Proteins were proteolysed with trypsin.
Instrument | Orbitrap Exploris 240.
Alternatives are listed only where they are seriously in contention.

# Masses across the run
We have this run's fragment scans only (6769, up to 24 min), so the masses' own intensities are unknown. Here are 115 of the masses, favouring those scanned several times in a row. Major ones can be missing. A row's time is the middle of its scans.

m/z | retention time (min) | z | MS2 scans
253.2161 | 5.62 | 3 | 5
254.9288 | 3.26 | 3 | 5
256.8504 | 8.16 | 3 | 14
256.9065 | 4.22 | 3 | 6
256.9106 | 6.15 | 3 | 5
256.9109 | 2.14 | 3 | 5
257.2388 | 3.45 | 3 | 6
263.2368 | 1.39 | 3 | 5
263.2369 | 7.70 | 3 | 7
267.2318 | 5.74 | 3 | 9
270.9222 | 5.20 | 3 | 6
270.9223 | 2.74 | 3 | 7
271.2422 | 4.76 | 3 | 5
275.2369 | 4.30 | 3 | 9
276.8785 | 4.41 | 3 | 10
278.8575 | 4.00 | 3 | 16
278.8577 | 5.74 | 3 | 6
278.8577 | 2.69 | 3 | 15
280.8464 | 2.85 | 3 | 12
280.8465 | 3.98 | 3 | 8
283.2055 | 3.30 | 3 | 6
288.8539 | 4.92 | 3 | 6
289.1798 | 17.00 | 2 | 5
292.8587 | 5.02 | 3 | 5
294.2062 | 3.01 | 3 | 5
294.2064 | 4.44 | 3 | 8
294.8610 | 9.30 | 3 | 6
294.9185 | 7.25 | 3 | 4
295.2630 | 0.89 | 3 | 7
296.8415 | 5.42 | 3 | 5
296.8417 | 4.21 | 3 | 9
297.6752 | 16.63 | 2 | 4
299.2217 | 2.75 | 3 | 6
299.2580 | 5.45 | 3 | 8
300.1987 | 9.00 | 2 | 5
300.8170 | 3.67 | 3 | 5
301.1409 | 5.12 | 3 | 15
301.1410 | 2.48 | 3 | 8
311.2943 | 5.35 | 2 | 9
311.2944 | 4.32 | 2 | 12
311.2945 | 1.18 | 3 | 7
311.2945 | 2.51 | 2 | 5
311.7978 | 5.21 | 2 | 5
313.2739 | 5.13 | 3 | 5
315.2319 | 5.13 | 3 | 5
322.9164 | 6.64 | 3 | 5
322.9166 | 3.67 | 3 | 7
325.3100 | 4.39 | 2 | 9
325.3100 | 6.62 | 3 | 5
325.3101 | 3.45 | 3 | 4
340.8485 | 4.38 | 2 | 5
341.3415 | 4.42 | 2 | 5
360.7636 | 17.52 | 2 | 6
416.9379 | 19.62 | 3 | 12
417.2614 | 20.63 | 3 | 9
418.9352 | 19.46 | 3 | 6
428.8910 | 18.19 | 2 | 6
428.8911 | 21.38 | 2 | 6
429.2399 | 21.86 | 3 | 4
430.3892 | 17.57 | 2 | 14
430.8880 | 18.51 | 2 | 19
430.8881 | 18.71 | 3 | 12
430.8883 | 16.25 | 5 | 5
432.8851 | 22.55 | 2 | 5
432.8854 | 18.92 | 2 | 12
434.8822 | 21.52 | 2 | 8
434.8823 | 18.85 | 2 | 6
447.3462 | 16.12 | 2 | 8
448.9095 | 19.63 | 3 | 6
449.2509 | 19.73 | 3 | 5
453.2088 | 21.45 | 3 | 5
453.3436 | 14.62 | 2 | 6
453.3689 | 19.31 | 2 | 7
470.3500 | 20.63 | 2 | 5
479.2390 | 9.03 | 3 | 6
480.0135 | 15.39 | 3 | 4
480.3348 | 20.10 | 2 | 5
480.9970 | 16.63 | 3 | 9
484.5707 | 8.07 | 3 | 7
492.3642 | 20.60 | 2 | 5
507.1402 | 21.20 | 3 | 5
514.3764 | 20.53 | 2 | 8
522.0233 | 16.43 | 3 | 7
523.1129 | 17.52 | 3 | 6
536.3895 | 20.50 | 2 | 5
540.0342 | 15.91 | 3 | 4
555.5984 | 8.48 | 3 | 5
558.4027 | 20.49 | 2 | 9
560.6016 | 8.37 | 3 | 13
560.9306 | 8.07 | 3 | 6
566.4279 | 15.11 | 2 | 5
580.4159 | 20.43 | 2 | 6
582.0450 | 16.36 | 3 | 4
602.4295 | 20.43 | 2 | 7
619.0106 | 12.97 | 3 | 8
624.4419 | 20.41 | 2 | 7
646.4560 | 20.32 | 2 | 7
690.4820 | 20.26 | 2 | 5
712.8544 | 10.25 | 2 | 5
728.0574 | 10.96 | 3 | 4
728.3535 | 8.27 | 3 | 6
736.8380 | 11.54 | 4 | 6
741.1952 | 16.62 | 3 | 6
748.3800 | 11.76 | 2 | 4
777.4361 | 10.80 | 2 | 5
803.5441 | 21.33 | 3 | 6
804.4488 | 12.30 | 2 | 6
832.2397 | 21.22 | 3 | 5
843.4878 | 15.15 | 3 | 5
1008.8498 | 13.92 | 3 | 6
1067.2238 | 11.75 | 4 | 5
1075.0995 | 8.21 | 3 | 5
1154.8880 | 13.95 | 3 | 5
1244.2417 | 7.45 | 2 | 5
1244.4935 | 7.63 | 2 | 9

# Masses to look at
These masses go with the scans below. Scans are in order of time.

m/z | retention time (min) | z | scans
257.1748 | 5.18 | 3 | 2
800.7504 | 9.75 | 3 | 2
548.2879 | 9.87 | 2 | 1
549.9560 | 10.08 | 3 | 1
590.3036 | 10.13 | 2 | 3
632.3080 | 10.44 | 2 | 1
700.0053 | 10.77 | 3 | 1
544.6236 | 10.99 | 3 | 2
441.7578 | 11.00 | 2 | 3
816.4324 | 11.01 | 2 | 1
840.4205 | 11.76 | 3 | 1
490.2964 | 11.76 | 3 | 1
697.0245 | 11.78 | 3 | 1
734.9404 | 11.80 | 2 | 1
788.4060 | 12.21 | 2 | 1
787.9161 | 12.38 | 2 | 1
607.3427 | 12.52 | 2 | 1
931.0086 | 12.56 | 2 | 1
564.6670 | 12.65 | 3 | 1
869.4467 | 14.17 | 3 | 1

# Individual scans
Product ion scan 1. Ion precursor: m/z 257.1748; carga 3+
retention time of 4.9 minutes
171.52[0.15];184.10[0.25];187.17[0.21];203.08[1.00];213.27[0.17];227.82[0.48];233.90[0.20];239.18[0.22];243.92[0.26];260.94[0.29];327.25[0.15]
Fragment assignments: none
Match: no reliable match

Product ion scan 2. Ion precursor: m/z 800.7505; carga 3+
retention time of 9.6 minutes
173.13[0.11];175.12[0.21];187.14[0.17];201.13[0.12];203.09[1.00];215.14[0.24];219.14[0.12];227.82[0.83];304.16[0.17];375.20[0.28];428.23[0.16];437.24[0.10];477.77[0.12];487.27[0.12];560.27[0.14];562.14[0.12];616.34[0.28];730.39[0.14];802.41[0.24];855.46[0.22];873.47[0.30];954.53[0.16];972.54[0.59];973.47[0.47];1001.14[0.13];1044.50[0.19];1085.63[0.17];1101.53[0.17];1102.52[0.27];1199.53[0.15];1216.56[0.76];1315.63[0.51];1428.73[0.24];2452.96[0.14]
Fragment assignments:
ion	m/z
y1	175.12
a2	187.14
b2	215.14
y2	304.16
y3	375.20
b8-H2O^2	428.23
b8^2	437.24
b9-H2O^2	477.77
y5	616.34
y6	730.39
b8-H2O	855.46
b8	873.47
b9-H2O	954.53
b9	972.54
y9	973.47
y10	1044.50
b10	1085.63
y11	1101.53
y12-NH3	1199.53
y12	1216.56
y13	1315.63
y14	1428.73
Match: ITVSKENTVIVDGAGDANQIAER, 99%

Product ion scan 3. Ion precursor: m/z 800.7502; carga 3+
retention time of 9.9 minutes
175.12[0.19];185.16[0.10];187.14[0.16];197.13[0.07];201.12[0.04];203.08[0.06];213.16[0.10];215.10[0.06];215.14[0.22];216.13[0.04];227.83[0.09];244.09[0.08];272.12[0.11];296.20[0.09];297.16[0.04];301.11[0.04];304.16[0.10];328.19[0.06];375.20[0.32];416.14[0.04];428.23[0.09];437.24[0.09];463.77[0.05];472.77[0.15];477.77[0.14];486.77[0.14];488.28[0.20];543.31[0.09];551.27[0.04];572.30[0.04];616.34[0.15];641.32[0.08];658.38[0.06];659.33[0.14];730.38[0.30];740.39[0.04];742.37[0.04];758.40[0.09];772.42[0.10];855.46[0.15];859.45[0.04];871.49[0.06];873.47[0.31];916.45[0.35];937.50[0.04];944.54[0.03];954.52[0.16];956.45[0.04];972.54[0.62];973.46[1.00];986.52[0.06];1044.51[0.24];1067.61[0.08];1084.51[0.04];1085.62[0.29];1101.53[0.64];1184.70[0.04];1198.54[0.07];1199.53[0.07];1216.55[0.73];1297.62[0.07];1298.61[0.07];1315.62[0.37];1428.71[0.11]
Same precursor as scan 2 and at about the same time. Shared peaks include that scan's y3, y5, y6, y10, y11, y12, y13 and y14.
Fragment assignments:
ion	m/z
y1	175.12
int VI-CO	185.16
a2	187.14
b2-H2O	197.13
int TV	201.12
int VI	213.16
int VD	215.10
b2	215.14
int SK	216.13
int EN	244.09
int VDG	272.12
b3-H2O	296.20
int DAN	301.11
y2	304.16
int IVD	328.19
y3	375.20
b8-H2O^2	428.23
b8^2	437.24
b9-H2O^2	477.77
b9^2	486.77
y4	488.28
b10^2	543.31
y11^2	551.27
y5	616.34
b6	658.38
y6	730.38
b7	772.42
b8-H2O	855.46
b8	873.47
y8	916.45
a9	944.54
b9-H2O	954.52
y9-NH3	956.45
b9	972.54
y10	1044.51
b10-H2O	1067.61
y11-NH3	1084.51
b10	1085.62
y11	1101.53
b11	1184.70
y12-H2O	1198.54
y12-NH3	1199.53
y12	1216.55
y13-H2O	1297.62
y13	1315.62
y14	1428.71
Match: ITVSKENTVIVDGAGDANQIAER, 99%

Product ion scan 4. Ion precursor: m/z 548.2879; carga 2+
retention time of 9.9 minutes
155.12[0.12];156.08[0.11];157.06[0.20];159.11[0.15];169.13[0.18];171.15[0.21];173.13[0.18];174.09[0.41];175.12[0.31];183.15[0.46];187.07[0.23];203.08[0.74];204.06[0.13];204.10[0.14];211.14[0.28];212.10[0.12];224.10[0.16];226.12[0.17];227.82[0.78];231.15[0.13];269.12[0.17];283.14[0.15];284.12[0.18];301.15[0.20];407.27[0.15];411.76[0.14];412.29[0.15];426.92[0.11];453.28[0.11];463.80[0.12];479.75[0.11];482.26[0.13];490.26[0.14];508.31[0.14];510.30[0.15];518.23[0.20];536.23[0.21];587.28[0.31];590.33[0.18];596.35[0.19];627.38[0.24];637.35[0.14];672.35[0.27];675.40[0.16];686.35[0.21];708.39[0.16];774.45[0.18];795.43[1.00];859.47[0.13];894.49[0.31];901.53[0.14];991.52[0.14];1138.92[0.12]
Fragment assignments:
ion	m/z
a2	174.09
b3-H2O	283.14
b3-NH3	284.12
b3	301.15
y3	407.27
y9-H2O^2	482.26
y4	508.31
y5	637.35
y6	708.39
y7	795.43
y8	894.49
Match: NSVSAETFIK, 99%

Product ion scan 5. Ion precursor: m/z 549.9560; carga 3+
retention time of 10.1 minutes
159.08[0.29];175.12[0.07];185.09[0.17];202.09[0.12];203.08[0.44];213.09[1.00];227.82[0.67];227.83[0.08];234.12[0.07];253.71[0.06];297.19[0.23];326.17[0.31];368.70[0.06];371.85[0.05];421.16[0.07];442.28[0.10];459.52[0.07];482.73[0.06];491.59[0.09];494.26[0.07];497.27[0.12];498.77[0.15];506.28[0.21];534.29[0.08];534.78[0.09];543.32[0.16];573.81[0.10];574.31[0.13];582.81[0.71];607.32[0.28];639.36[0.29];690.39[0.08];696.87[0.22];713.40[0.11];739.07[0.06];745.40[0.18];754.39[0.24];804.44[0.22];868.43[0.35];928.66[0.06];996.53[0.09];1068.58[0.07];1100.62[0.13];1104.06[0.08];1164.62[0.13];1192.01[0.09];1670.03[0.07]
Fragment assignments:
ion	m/z
b2	159.08
y1	175.12
int PD-CO	185.09
int PD	213.09
int PAK	297.19
int PDL	326.17
y4-CH4SO	442.28
int PDLPA	494.26
y13^3	497.27
y8^2	498.77
y4	506.28
y9^2	534.29
y9^2 M+1	534.78
y5-CH4SO	543.32
y10-H2O^2	573.81
y10-NH3^2	574.31
y10^2	582.81
y11^2	639.36
y6-CH4SO	690.39
y12^2	696.87
y13-CH4SO^2	713.40
y13^2	745.40
y6	754.39
y7-CH4SO	804.44
y7	868.43
y8	996.53
y10-CH4SO	1100.62
y10	1164.62
Match: SAPDLPAKNFTAM(ox)LR, 99%

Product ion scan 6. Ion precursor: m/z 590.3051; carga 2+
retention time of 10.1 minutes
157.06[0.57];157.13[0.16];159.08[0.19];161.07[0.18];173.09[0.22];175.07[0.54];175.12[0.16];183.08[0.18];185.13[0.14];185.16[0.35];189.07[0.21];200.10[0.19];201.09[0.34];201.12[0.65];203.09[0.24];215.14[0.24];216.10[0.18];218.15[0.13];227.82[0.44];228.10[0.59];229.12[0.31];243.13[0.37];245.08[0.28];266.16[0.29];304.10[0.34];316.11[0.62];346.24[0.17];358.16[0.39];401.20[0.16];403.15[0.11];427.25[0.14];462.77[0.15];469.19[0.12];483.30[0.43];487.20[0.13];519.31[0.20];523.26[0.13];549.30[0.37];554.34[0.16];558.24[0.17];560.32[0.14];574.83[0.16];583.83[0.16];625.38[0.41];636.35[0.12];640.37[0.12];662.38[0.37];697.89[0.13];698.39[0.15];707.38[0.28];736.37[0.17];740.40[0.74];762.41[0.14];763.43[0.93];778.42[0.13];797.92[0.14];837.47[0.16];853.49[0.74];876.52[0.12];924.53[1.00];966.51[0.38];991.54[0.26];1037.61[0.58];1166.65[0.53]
Fragment assignments:
ion	m/z
a2	161.07
y1	175.12
b2	189.07
b3	304.10
y5	549.30
y6	662.38
y7	763.43
y8	876.52
y9	991.54
Match: GMDITITTTAR, 99%

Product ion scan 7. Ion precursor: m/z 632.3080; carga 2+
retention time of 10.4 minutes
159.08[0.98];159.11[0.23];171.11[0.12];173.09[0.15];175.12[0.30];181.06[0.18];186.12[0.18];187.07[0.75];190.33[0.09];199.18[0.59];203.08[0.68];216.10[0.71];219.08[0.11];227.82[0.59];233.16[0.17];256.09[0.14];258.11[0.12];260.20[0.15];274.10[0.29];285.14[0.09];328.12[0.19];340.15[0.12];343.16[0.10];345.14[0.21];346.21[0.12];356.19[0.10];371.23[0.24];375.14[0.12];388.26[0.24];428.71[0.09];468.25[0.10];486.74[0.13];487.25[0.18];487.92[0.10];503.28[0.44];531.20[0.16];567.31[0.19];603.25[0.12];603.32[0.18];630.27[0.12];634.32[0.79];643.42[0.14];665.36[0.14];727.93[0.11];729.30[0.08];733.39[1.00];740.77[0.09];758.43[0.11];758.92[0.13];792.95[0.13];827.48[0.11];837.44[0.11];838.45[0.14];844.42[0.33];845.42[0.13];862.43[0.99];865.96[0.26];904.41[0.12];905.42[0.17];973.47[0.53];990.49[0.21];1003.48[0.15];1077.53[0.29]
Fragment assignments: none
Match: unidentified

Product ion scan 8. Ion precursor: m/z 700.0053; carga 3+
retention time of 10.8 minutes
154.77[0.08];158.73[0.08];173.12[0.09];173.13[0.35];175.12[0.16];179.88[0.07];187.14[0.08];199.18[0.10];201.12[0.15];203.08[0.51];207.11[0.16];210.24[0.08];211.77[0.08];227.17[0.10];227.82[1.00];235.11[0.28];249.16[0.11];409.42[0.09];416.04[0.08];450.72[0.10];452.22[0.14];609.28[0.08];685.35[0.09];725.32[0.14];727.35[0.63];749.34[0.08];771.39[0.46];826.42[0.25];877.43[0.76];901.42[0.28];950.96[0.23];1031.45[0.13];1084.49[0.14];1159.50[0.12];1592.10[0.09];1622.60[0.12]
Fragment assignments:
ion	m/z
y1	175.12
y6	727.35
y7	826.42
b9	1031.45
b10	1159.50
Match: LGSYHNETEQLVGFYQGR, 90%

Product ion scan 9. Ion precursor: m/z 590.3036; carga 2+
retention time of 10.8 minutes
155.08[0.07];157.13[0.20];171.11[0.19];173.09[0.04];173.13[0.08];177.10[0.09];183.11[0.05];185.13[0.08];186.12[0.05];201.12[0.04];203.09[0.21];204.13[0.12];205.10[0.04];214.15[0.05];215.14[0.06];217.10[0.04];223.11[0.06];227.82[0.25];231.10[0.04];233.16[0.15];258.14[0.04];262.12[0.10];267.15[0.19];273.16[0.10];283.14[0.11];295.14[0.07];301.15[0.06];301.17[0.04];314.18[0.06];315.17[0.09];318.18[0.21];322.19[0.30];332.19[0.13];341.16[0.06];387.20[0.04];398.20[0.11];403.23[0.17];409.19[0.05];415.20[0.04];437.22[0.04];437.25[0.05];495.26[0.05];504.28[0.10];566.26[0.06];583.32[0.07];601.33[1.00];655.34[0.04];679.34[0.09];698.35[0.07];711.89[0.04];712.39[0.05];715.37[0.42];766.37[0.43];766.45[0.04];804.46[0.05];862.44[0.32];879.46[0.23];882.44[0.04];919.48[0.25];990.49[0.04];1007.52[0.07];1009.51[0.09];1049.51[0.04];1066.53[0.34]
Fragment assignments:
ion	m/z
b2-H2O	155.08
b2	173.09
b3-H2O	283.14
b3	301.15
y2	322.19
y3	437.22
y8-H2O^2	495.26
y4	566.26
y5	679.34
y6	766.37
y7	879.46
y8-NH3	990.49
y8	1007.52
Match: ATQISIEDFR, 99%
Apparently also in the isolation window: IGFFNPTAQGK (2+, m/z 590.31): b2 171.11, y2 204.13, b3 318.18, y3 332.19, y4 403.23, y5 504.28, y6 601.33, y7 715.37, y8 862.44, y9 1009.51, y10 1066.53

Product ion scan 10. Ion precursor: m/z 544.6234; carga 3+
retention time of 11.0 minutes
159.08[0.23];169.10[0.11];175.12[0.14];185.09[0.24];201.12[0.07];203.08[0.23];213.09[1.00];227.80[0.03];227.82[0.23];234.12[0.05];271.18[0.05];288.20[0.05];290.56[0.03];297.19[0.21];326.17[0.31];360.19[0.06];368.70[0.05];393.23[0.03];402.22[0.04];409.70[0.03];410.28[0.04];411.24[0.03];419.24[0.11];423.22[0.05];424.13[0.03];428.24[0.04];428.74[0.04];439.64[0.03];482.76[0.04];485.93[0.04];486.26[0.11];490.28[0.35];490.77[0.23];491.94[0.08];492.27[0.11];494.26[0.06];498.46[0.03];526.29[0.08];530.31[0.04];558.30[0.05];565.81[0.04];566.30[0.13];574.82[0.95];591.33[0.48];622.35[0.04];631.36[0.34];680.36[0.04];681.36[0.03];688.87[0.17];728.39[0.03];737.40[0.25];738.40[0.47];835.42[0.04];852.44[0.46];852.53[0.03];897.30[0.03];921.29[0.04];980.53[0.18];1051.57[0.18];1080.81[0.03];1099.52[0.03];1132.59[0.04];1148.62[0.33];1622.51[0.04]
Relative to scan 5, the neutral mass is about 16.00 Da lighter. The peaks in common include scan 5's b2 and y1. Moved by the same mass, divided by the ion's charge: that scan's y4 to 490.28, y6 to 738.40, y7 to 852.44, y8 to 980.53, y8^2 to 490.77.
Fragment assignments:
ion	m/z
b2	159.08
int AP	169.10
y1	175.12
int PD-CO	185.09
int AM	203.08
int PD	213.09
y2-NH3	271.18
y2	288.20
int PAK	297.19
int PDL	326.17
y3-NH3	402.22
int LPAK	410.28
int PAKN	411.24
y3	419.24
int PDLP	423.22
y4	490.28
y8^2	490.77
y13^3	491.94
y13^3 M+1	492.27
int PDLPA	494.26
y9^2	526.29
int PAKNF	558.30
y10-H2O^2	565.81
y10-NH3^2	566.30
y10^2	574.82
y5	591.33
y11-H2O^2	622.35
y11^2	631.36
y12-NH3^2	680.36
y12^2	688.87
y13-H2O^2	728.39
y13^2	737.40
y6	738.40
y7-NH3	835.42
y7	852.44
y8	980.53
y9	1051.57
y10	1148.62
Match: SAPDLPAKNFTAMLR, 99%

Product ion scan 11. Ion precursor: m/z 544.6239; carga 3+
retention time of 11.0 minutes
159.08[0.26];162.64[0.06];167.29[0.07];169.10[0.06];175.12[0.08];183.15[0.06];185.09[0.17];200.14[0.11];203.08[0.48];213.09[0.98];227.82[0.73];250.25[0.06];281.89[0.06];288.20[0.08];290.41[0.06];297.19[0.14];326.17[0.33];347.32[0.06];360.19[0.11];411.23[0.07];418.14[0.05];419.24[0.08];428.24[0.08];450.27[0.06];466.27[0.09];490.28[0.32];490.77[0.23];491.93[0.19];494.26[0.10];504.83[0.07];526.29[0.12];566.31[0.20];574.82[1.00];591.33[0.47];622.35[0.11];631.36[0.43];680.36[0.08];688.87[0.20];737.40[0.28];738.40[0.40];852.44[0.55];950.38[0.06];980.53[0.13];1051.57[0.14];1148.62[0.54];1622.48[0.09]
The same precursor as scan 10 and at about the same time. The peaks in common include scan 10's y9, y9^2, y10, y10^2, y11^2, y12^2, y13^2 and y13^3.
Fragment assignments:
ion	m/z
b2	159.08
int AP	169.10
y1	175.12
int PD-CO	185.09
int AK	200.14
int AM	203.08
int PD	213.09
y2	288.20
int PAK	297.19
int PDL	326.17
int PAKN	411.23
y3	419.24
y4	490.28
y8^2	490.77
y13^3	491.93
int PDLPA	494.26
y9^2	526.29
y10-NH3^2	566.31
y10^2	574.82
y5	591.33
y11-H2O^2	622.35
y11^2	631.36
y12-NH3^2	680.36
y12^2	688.87
y13^2	737.40
y6	738.40
y7	852.44
y8	980.53
y9	1051.57
y10	1148.62
Match: SAPDLPAKNFTAMLR, 99%

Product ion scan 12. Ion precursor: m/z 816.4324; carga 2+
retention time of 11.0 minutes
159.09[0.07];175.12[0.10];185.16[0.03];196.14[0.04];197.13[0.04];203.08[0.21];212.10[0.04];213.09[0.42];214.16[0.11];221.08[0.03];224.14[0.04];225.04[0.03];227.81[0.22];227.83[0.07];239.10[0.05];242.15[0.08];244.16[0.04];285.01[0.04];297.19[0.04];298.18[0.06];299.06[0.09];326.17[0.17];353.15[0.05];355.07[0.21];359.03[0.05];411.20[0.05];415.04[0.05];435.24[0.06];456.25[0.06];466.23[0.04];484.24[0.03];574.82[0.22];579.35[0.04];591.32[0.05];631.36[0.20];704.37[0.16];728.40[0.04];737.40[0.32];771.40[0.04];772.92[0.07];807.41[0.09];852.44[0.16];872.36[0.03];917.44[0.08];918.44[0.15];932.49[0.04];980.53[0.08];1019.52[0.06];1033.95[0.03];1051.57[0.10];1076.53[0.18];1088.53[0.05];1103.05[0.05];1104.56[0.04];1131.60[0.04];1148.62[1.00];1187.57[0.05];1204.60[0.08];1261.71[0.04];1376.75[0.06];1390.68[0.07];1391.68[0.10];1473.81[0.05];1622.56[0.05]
Same neutral mass as scan 11, in a different charge state and at about the same time. Shared peaks include scan 11's y5, y7, y8, y9, y10, y10^2, y11^2 and y13^2.
Fragment assignments:
ion	m/z
y1	175.12
int AM	203.08
int PD	213.09
int PAK	297.19
int PDL	326.17
b4-H2O	353.15
a5	456.25
b5-H2O	466.23
b5	484.24
y10^2	574.82
y5	591.32
y11^2	631.36
y13-H2O^2	728.40
y13^2	737.40
y14^2	772.92
y7	852.44
y8	980.53
y9	1051.57
y10-NH3	1131.60
y10	1148.62
y11	1261.71
y12	1376.75
Match: SAPDLPAKNFTAMLR, 99%

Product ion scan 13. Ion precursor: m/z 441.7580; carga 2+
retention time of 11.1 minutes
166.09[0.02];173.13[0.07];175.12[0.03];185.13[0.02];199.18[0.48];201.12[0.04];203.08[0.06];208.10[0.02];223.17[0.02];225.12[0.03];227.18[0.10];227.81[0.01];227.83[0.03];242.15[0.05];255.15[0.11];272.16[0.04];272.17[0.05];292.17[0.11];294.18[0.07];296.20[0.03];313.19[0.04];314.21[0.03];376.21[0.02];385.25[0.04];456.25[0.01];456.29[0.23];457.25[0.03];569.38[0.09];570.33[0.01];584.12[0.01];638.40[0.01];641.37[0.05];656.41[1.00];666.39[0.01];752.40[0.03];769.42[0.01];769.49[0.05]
Fragment assignments:
ion	m/z
y1	166.09
b2-NH3	225.12
b2	242.15
y2	294.18
b3	313.19
y3	457.25
y4	570.33
y5	641.37
y6-NH3	752.40
Match: LQALYKF, 90%

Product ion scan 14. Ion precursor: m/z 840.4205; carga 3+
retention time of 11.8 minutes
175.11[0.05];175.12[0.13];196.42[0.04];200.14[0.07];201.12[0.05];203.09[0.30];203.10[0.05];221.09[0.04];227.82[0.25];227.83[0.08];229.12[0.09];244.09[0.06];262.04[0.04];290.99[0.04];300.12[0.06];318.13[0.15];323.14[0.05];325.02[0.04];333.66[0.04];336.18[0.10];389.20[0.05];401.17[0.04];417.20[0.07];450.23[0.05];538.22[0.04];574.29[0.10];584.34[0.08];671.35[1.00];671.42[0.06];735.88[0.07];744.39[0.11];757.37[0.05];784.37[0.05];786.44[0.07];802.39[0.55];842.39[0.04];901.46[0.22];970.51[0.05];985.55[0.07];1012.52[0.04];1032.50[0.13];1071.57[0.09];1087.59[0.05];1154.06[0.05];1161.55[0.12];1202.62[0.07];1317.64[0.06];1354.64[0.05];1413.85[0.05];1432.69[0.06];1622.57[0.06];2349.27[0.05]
Fragment assignments:
ion	m/z
a2	175.11
y1	175.12
int VT	201.12
b2	203.10
int VE	229.12
int EN	244.09
b3-H2O	300.12
b3	318.13
y6^2	336.18
a4	389.20
int DGVE	401.17
b4	417.20
y5	574.29
y6	671.35
b15-NH3^2	735.88
b15^2	744.39
b8-H2O	757.37
y7-H2O	784.37
y7	802.39
y8	901.46
y9	1032.50
b11	1087.59
y10	1161.55
b12	1202.62
y12	1317.64
Match: TTDVTGSIKLADGVEMVMPGENVR, 99%

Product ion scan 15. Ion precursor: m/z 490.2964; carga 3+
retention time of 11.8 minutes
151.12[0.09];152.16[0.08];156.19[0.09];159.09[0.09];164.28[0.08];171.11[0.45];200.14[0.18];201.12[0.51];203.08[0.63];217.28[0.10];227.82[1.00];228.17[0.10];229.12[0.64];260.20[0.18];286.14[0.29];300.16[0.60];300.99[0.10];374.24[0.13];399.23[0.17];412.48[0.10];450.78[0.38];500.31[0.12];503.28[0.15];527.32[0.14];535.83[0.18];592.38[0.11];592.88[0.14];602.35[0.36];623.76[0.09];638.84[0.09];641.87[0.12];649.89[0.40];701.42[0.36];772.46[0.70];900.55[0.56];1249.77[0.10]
Fragment assignments:
ion	m/z
b2	171.11
int KA	200.14
int ID-CO	201.12
int VK	228.17
int ID	229.12
y2	260.20
b3	286.14
int DLA	300.16
y3	374.24
b4	399.23
y8^2	450.78
y9^2	500.31
y4	503.28
y10-NH3^2	527.32
y10^2	535.83
y11^2	592.38
y11^2 M+1	592.88
y5	602.35
y12^2	649.89
y6	701.42
y7	772.46
y8	900.55
Match: GIDLAVKAVVENIK, 99%

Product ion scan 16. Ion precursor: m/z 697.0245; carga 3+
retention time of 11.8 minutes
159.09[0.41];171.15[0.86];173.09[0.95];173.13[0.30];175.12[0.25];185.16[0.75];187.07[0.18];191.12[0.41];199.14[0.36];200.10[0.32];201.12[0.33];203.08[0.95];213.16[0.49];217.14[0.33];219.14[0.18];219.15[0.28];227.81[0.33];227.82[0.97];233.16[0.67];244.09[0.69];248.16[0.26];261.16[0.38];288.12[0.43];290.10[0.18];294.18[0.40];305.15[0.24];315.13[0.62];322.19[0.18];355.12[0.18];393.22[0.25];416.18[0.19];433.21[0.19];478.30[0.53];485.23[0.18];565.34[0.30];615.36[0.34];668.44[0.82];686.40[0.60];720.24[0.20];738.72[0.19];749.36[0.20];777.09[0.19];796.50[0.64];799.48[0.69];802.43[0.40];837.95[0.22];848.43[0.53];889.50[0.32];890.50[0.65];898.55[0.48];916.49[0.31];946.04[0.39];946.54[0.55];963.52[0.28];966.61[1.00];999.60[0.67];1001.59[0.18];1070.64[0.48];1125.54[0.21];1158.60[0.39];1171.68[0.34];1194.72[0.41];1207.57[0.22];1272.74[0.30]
Fragment assignments:
ion	m/z
b2	173.09
int AGD	244.09
b3	288.12
y2	294.18
int ADQ	315.13
int LAH	322.19
int LAHA	393.22
b4	416.18
y4	478.30
y5	615.36
y6	686.40
y7	799.48
y8	898.55
y9	999.60
y10	1070.64
y11	1171.68
y12	1272.74
Match: TADQAGDGTTTATVLAHAIFK, 99%

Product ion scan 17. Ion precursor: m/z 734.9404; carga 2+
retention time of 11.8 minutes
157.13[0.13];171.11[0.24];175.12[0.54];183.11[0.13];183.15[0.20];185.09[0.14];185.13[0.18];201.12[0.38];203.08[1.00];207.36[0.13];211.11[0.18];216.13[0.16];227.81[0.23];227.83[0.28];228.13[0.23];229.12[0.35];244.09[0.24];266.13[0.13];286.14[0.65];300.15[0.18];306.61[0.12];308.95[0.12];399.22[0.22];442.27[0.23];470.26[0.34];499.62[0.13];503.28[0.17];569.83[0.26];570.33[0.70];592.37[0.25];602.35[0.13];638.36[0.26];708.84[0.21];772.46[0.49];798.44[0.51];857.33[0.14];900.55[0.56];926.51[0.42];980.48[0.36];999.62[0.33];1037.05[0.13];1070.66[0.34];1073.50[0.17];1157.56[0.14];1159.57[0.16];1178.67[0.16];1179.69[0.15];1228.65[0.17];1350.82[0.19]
The same neutral mass as scan 15, at another charge and at about the same time. The peaks in common include that scan's b2, b3, b4, y4, y5, y7, y8 and y11^2.
Fragment assignments:
ion	m/z
b2	171.11
b3	286.14
int DLA	300.15
b4	399.22
y8-NH3^2	442.27
b5	470.26
y4	503.28
y11^2	592.37
y5	602.35
y7	772.46
y8	900.55
y9	999.62
y10	1070.66
Match: GIDLAVKAVVENIK, 99%

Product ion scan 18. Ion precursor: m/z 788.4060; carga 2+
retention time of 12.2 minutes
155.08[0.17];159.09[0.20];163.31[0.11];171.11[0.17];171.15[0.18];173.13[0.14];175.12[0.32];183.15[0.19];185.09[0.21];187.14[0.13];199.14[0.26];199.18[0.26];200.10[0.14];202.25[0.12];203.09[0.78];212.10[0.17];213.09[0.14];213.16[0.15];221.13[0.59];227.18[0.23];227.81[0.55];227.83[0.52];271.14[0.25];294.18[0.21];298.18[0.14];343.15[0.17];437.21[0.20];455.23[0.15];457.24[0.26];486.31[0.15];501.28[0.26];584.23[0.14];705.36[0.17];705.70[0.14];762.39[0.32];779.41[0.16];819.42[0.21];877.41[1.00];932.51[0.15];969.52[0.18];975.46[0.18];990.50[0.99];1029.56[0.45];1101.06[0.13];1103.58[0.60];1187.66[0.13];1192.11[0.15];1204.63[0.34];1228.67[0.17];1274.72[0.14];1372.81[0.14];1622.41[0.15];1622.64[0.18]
Fragment assignments:
ion	m/z
b3	271.14
y2	294.18
b5-H2O	455.23
y3	457.24
y5	705.36
y6	762.39
precursor-H2O^2	779.41
y7	877.41
y8	990.50
y9	1103.58
y10	1204.63
Match: AAQTTLLN(deam)GFTYFK, 99%

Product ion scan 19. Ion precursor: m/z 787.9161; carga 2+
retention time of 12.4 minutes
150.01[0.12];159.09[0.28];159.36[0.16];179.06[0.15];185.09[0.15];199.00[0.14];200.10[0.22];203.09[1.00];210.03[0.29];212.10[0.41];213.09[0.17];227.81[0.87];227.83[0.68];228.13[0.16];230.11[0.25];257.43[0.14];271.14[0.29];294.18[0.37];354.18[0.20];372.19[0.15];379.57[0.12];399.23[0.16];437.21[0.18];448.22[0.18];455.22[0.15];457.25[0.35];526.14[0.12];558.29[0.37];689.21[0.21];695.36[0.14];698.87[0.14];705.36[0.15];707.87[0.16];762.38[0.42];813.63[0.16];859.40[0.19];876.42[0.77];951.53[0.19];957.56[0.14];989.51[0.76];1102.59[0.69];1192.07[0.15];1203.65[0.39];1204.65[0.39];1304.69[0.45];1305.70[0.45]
Relative to scan 18, the neutral mass is about 0.98 Da lighter. Recurring here: scan 18's b3, y2, y3, y5 and y6. Shifted by that mass: scan 18's y7 to 876.42, y8 to 989.51, y9 to 1102.59, y10 to 1203.65.
Fragment assignments:
ion	m/z
int AQ	200.10
int QT-H2O	212.10
int LN	228.13
int QT	230.11
b3	271.14
y2	294.18
b4-H2O	354.18
b4	372.19
b5-H2O	455.22
y3	457.25
y4	558.29
y5	705.36
y12-H2O^2	707.87
y6	762.38
y7-NH3	859.40
y7	876.42
y8	989.51
y9	1102.59
y10	1203.65
y10 M+1	1204.65
y11	1304.69
y11 M+1	1305.70
Match: AAQTTLLNGFTYFK, 99%

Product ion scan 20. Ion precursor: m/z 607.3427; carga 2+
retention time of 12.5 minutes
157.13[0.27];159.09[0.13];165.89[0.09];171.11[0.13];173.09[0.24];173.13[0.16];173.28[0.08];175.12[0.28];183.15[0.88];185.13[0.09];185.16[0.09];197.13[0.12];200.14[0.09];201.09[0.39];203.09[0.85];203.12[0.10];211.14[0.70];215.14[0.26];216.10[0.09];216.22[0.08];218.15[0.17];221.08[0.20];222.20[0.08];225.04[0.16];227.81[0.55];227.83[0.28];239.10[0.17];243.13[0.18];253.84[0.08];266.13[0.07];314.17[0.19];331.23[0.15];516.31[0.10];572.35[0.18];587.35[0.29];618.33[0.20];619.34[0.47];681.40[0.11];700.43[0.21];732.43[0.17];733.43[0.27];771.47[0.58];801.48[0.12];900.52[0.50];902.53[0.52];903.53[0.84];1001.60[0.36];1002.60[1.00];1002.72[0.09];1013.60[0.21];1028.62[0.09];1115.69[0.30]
Fragment assignments:
ion	m/z
a2	173.09
y1	175.12
b2	201.09
b3	314.17
y4	516.31
y5	587.35
y6	700.43
y7	771.47
y8	900.52
y9	1013.60
Match: AELEALAEVLR, 99%

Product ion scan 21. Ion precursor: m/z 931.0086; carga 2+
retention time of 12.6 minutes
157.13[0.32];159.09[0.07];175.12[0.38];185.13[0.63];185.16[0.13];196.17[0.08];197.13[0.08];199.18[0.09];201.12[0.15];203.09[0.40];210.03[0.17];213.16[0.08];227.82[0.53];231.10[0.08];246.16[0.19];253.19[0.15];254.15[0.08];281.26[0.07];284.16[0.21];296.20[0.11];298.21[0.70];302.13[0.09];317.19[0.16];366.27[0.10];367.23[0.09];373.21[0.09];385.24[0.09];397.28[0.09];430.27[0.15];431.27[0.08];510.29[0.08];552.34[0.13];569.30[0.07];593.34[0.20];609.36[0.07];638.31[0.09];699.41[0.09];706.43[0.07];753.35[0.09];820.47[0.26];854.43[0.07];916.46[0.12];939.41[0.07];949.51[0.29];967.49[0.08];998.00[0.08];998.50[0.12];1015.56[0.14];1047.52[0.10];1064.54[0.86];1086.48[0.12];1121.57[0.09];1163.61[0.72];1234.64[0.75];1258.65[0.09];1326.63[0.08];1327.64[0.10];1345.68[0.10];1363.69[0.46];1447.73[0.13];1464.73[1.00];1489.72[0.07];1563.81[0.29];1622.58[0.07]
Fragment assignments:
ion	m/z
a2	157.13
y1	175.12
b2	185.13
int IV-CO	185.16
int VT	201.12
int IV	213.16
int TE	231.10
y2	246.16
b3	298.21
int TEA	302.13
y3	317.19
b4	397.28
y4	430.27
y5	593.34
b6-H2O	609.36
y6	706.43
y7	820.47
y8	949.51
y9	1064.54
y10	1163.61
y11	1234.64
y12-H2O	1345.68
y12	1363.69
y13	1464.73
y14	1563.81
Match: ALIVTEAVDENLYLAAR, 99%

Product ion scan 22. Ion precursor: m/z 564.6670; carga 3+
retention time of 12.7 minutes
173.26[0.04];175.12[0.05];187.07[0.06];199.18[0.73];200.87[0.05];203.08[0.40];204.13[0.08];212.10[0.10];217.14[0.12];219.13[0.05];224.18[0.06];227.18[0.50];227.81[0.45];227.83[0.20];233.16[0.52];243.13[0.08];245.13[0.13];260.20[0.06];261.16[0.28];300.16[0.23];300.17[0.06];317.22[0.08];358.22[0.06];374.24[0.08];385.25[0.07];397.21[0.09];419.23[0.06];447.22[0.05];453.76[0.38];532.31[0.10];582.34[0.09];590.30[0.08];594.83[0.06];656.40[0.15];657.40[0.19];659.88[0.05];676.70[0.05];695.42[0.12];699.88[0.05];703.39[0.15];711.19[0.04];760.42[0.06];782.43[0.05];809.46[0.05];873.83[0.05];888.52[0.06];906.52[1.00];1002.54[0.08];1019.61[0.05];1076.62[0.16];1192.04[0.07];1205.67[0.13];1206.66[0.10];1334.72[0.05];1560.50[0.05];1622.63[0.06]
Fragment assignments:
ion	m/z
int EG	187.07
a2	199.18
y2	204.13
int PN	212.10
b2	227.18
int LF-CO	233.16
int LE	243.13
int LF	261.16
int LEG	300.16
y3	317.22
b3	374.24
int EGLP	397.21
int FLEG	447.22
y8^2	453.76
y5	582.34
int PNLQH	590.30
y12^2	659.88
y6	695.42
int PNLQHL	703.39
y7	809.46
y8	906.52
y9	1019.61
y10	1076.62
y11	1205.67
Match: ILFLEGLPNLQHLGK, 99%

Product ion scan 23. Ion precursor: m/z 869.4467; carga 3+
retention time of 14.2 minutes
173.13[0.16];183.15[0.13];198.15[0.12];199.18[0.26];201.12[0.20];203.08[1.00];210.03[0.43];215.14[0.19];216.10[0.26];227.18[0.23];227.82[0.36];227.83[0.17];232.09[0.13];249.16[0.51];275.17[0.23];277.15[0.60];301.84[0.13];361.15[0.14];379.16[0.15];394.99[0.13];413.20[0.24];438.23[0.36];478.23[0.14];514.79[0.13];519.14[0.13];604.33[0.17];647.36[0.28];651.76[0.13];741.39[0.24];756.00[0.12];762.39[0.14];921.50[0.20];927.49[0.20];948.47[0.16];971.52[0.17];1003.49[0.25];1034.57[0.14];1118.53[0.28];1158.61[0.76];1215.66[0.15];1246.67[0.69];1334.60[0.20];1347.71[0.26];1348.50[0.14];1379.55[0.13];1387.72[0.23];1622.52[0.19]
Fragment assignments:
ion	m/z
b3	232.09
b4-H2O	361.15
b4	379.16
b5	478.23
y5	647.36
y12-H2O^2	741.39
y6	762.39
y16^2	927.49
y7	948.47
y9	1158.61
Match: SGSFVWSLGPSLDIPLWDWGTRK at M+2, 90%

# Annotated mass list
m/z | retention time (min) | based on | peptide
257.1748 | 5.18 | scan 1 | unknown
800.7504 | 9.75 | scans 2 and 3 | ITVSKENTVIVDGAGDANQIAER
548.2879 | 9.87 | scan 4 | NSVSAETFIK
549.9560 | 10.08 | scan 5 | SAPDLPAKNFTAM(ox)LR
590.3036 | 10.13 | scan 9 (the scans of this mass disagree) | ATQISIEDFR
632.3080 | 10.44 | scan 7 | unknown
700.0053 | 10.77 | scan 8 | LGSYHNETEQLVGFYQGR
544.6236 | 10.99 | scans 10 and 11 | SAPDLPAKNFTAMLR
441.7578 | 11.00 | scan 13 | LQALYKF
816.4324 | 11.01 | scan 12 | SAPDLPAKNFTAMLR
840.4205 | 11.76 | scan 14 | TTDVTGSIKLADGVEMVMPGENVR
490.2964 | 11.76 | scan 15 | GIDLAVKAVVENIK
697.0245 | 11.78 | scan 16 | TADQAGDGTTTATVLAHAIFK
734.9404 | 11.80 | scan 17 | GIDLAVKAVVENIK
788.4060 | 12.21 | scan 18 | AAQTTLLN(deam)GFTYFK
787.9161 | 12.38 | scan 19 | AAQTTLLNGFTYFK
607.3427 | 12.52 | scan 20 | AELEALAEVLR
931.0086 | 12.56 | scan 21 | ALIVTEAVDENLYLAAR
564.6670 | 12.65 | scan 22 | ILFLEGLPNLQHLGK
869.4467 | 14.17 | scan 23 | SGSFVWSLGPSLDIPLWDWGTRK at M+2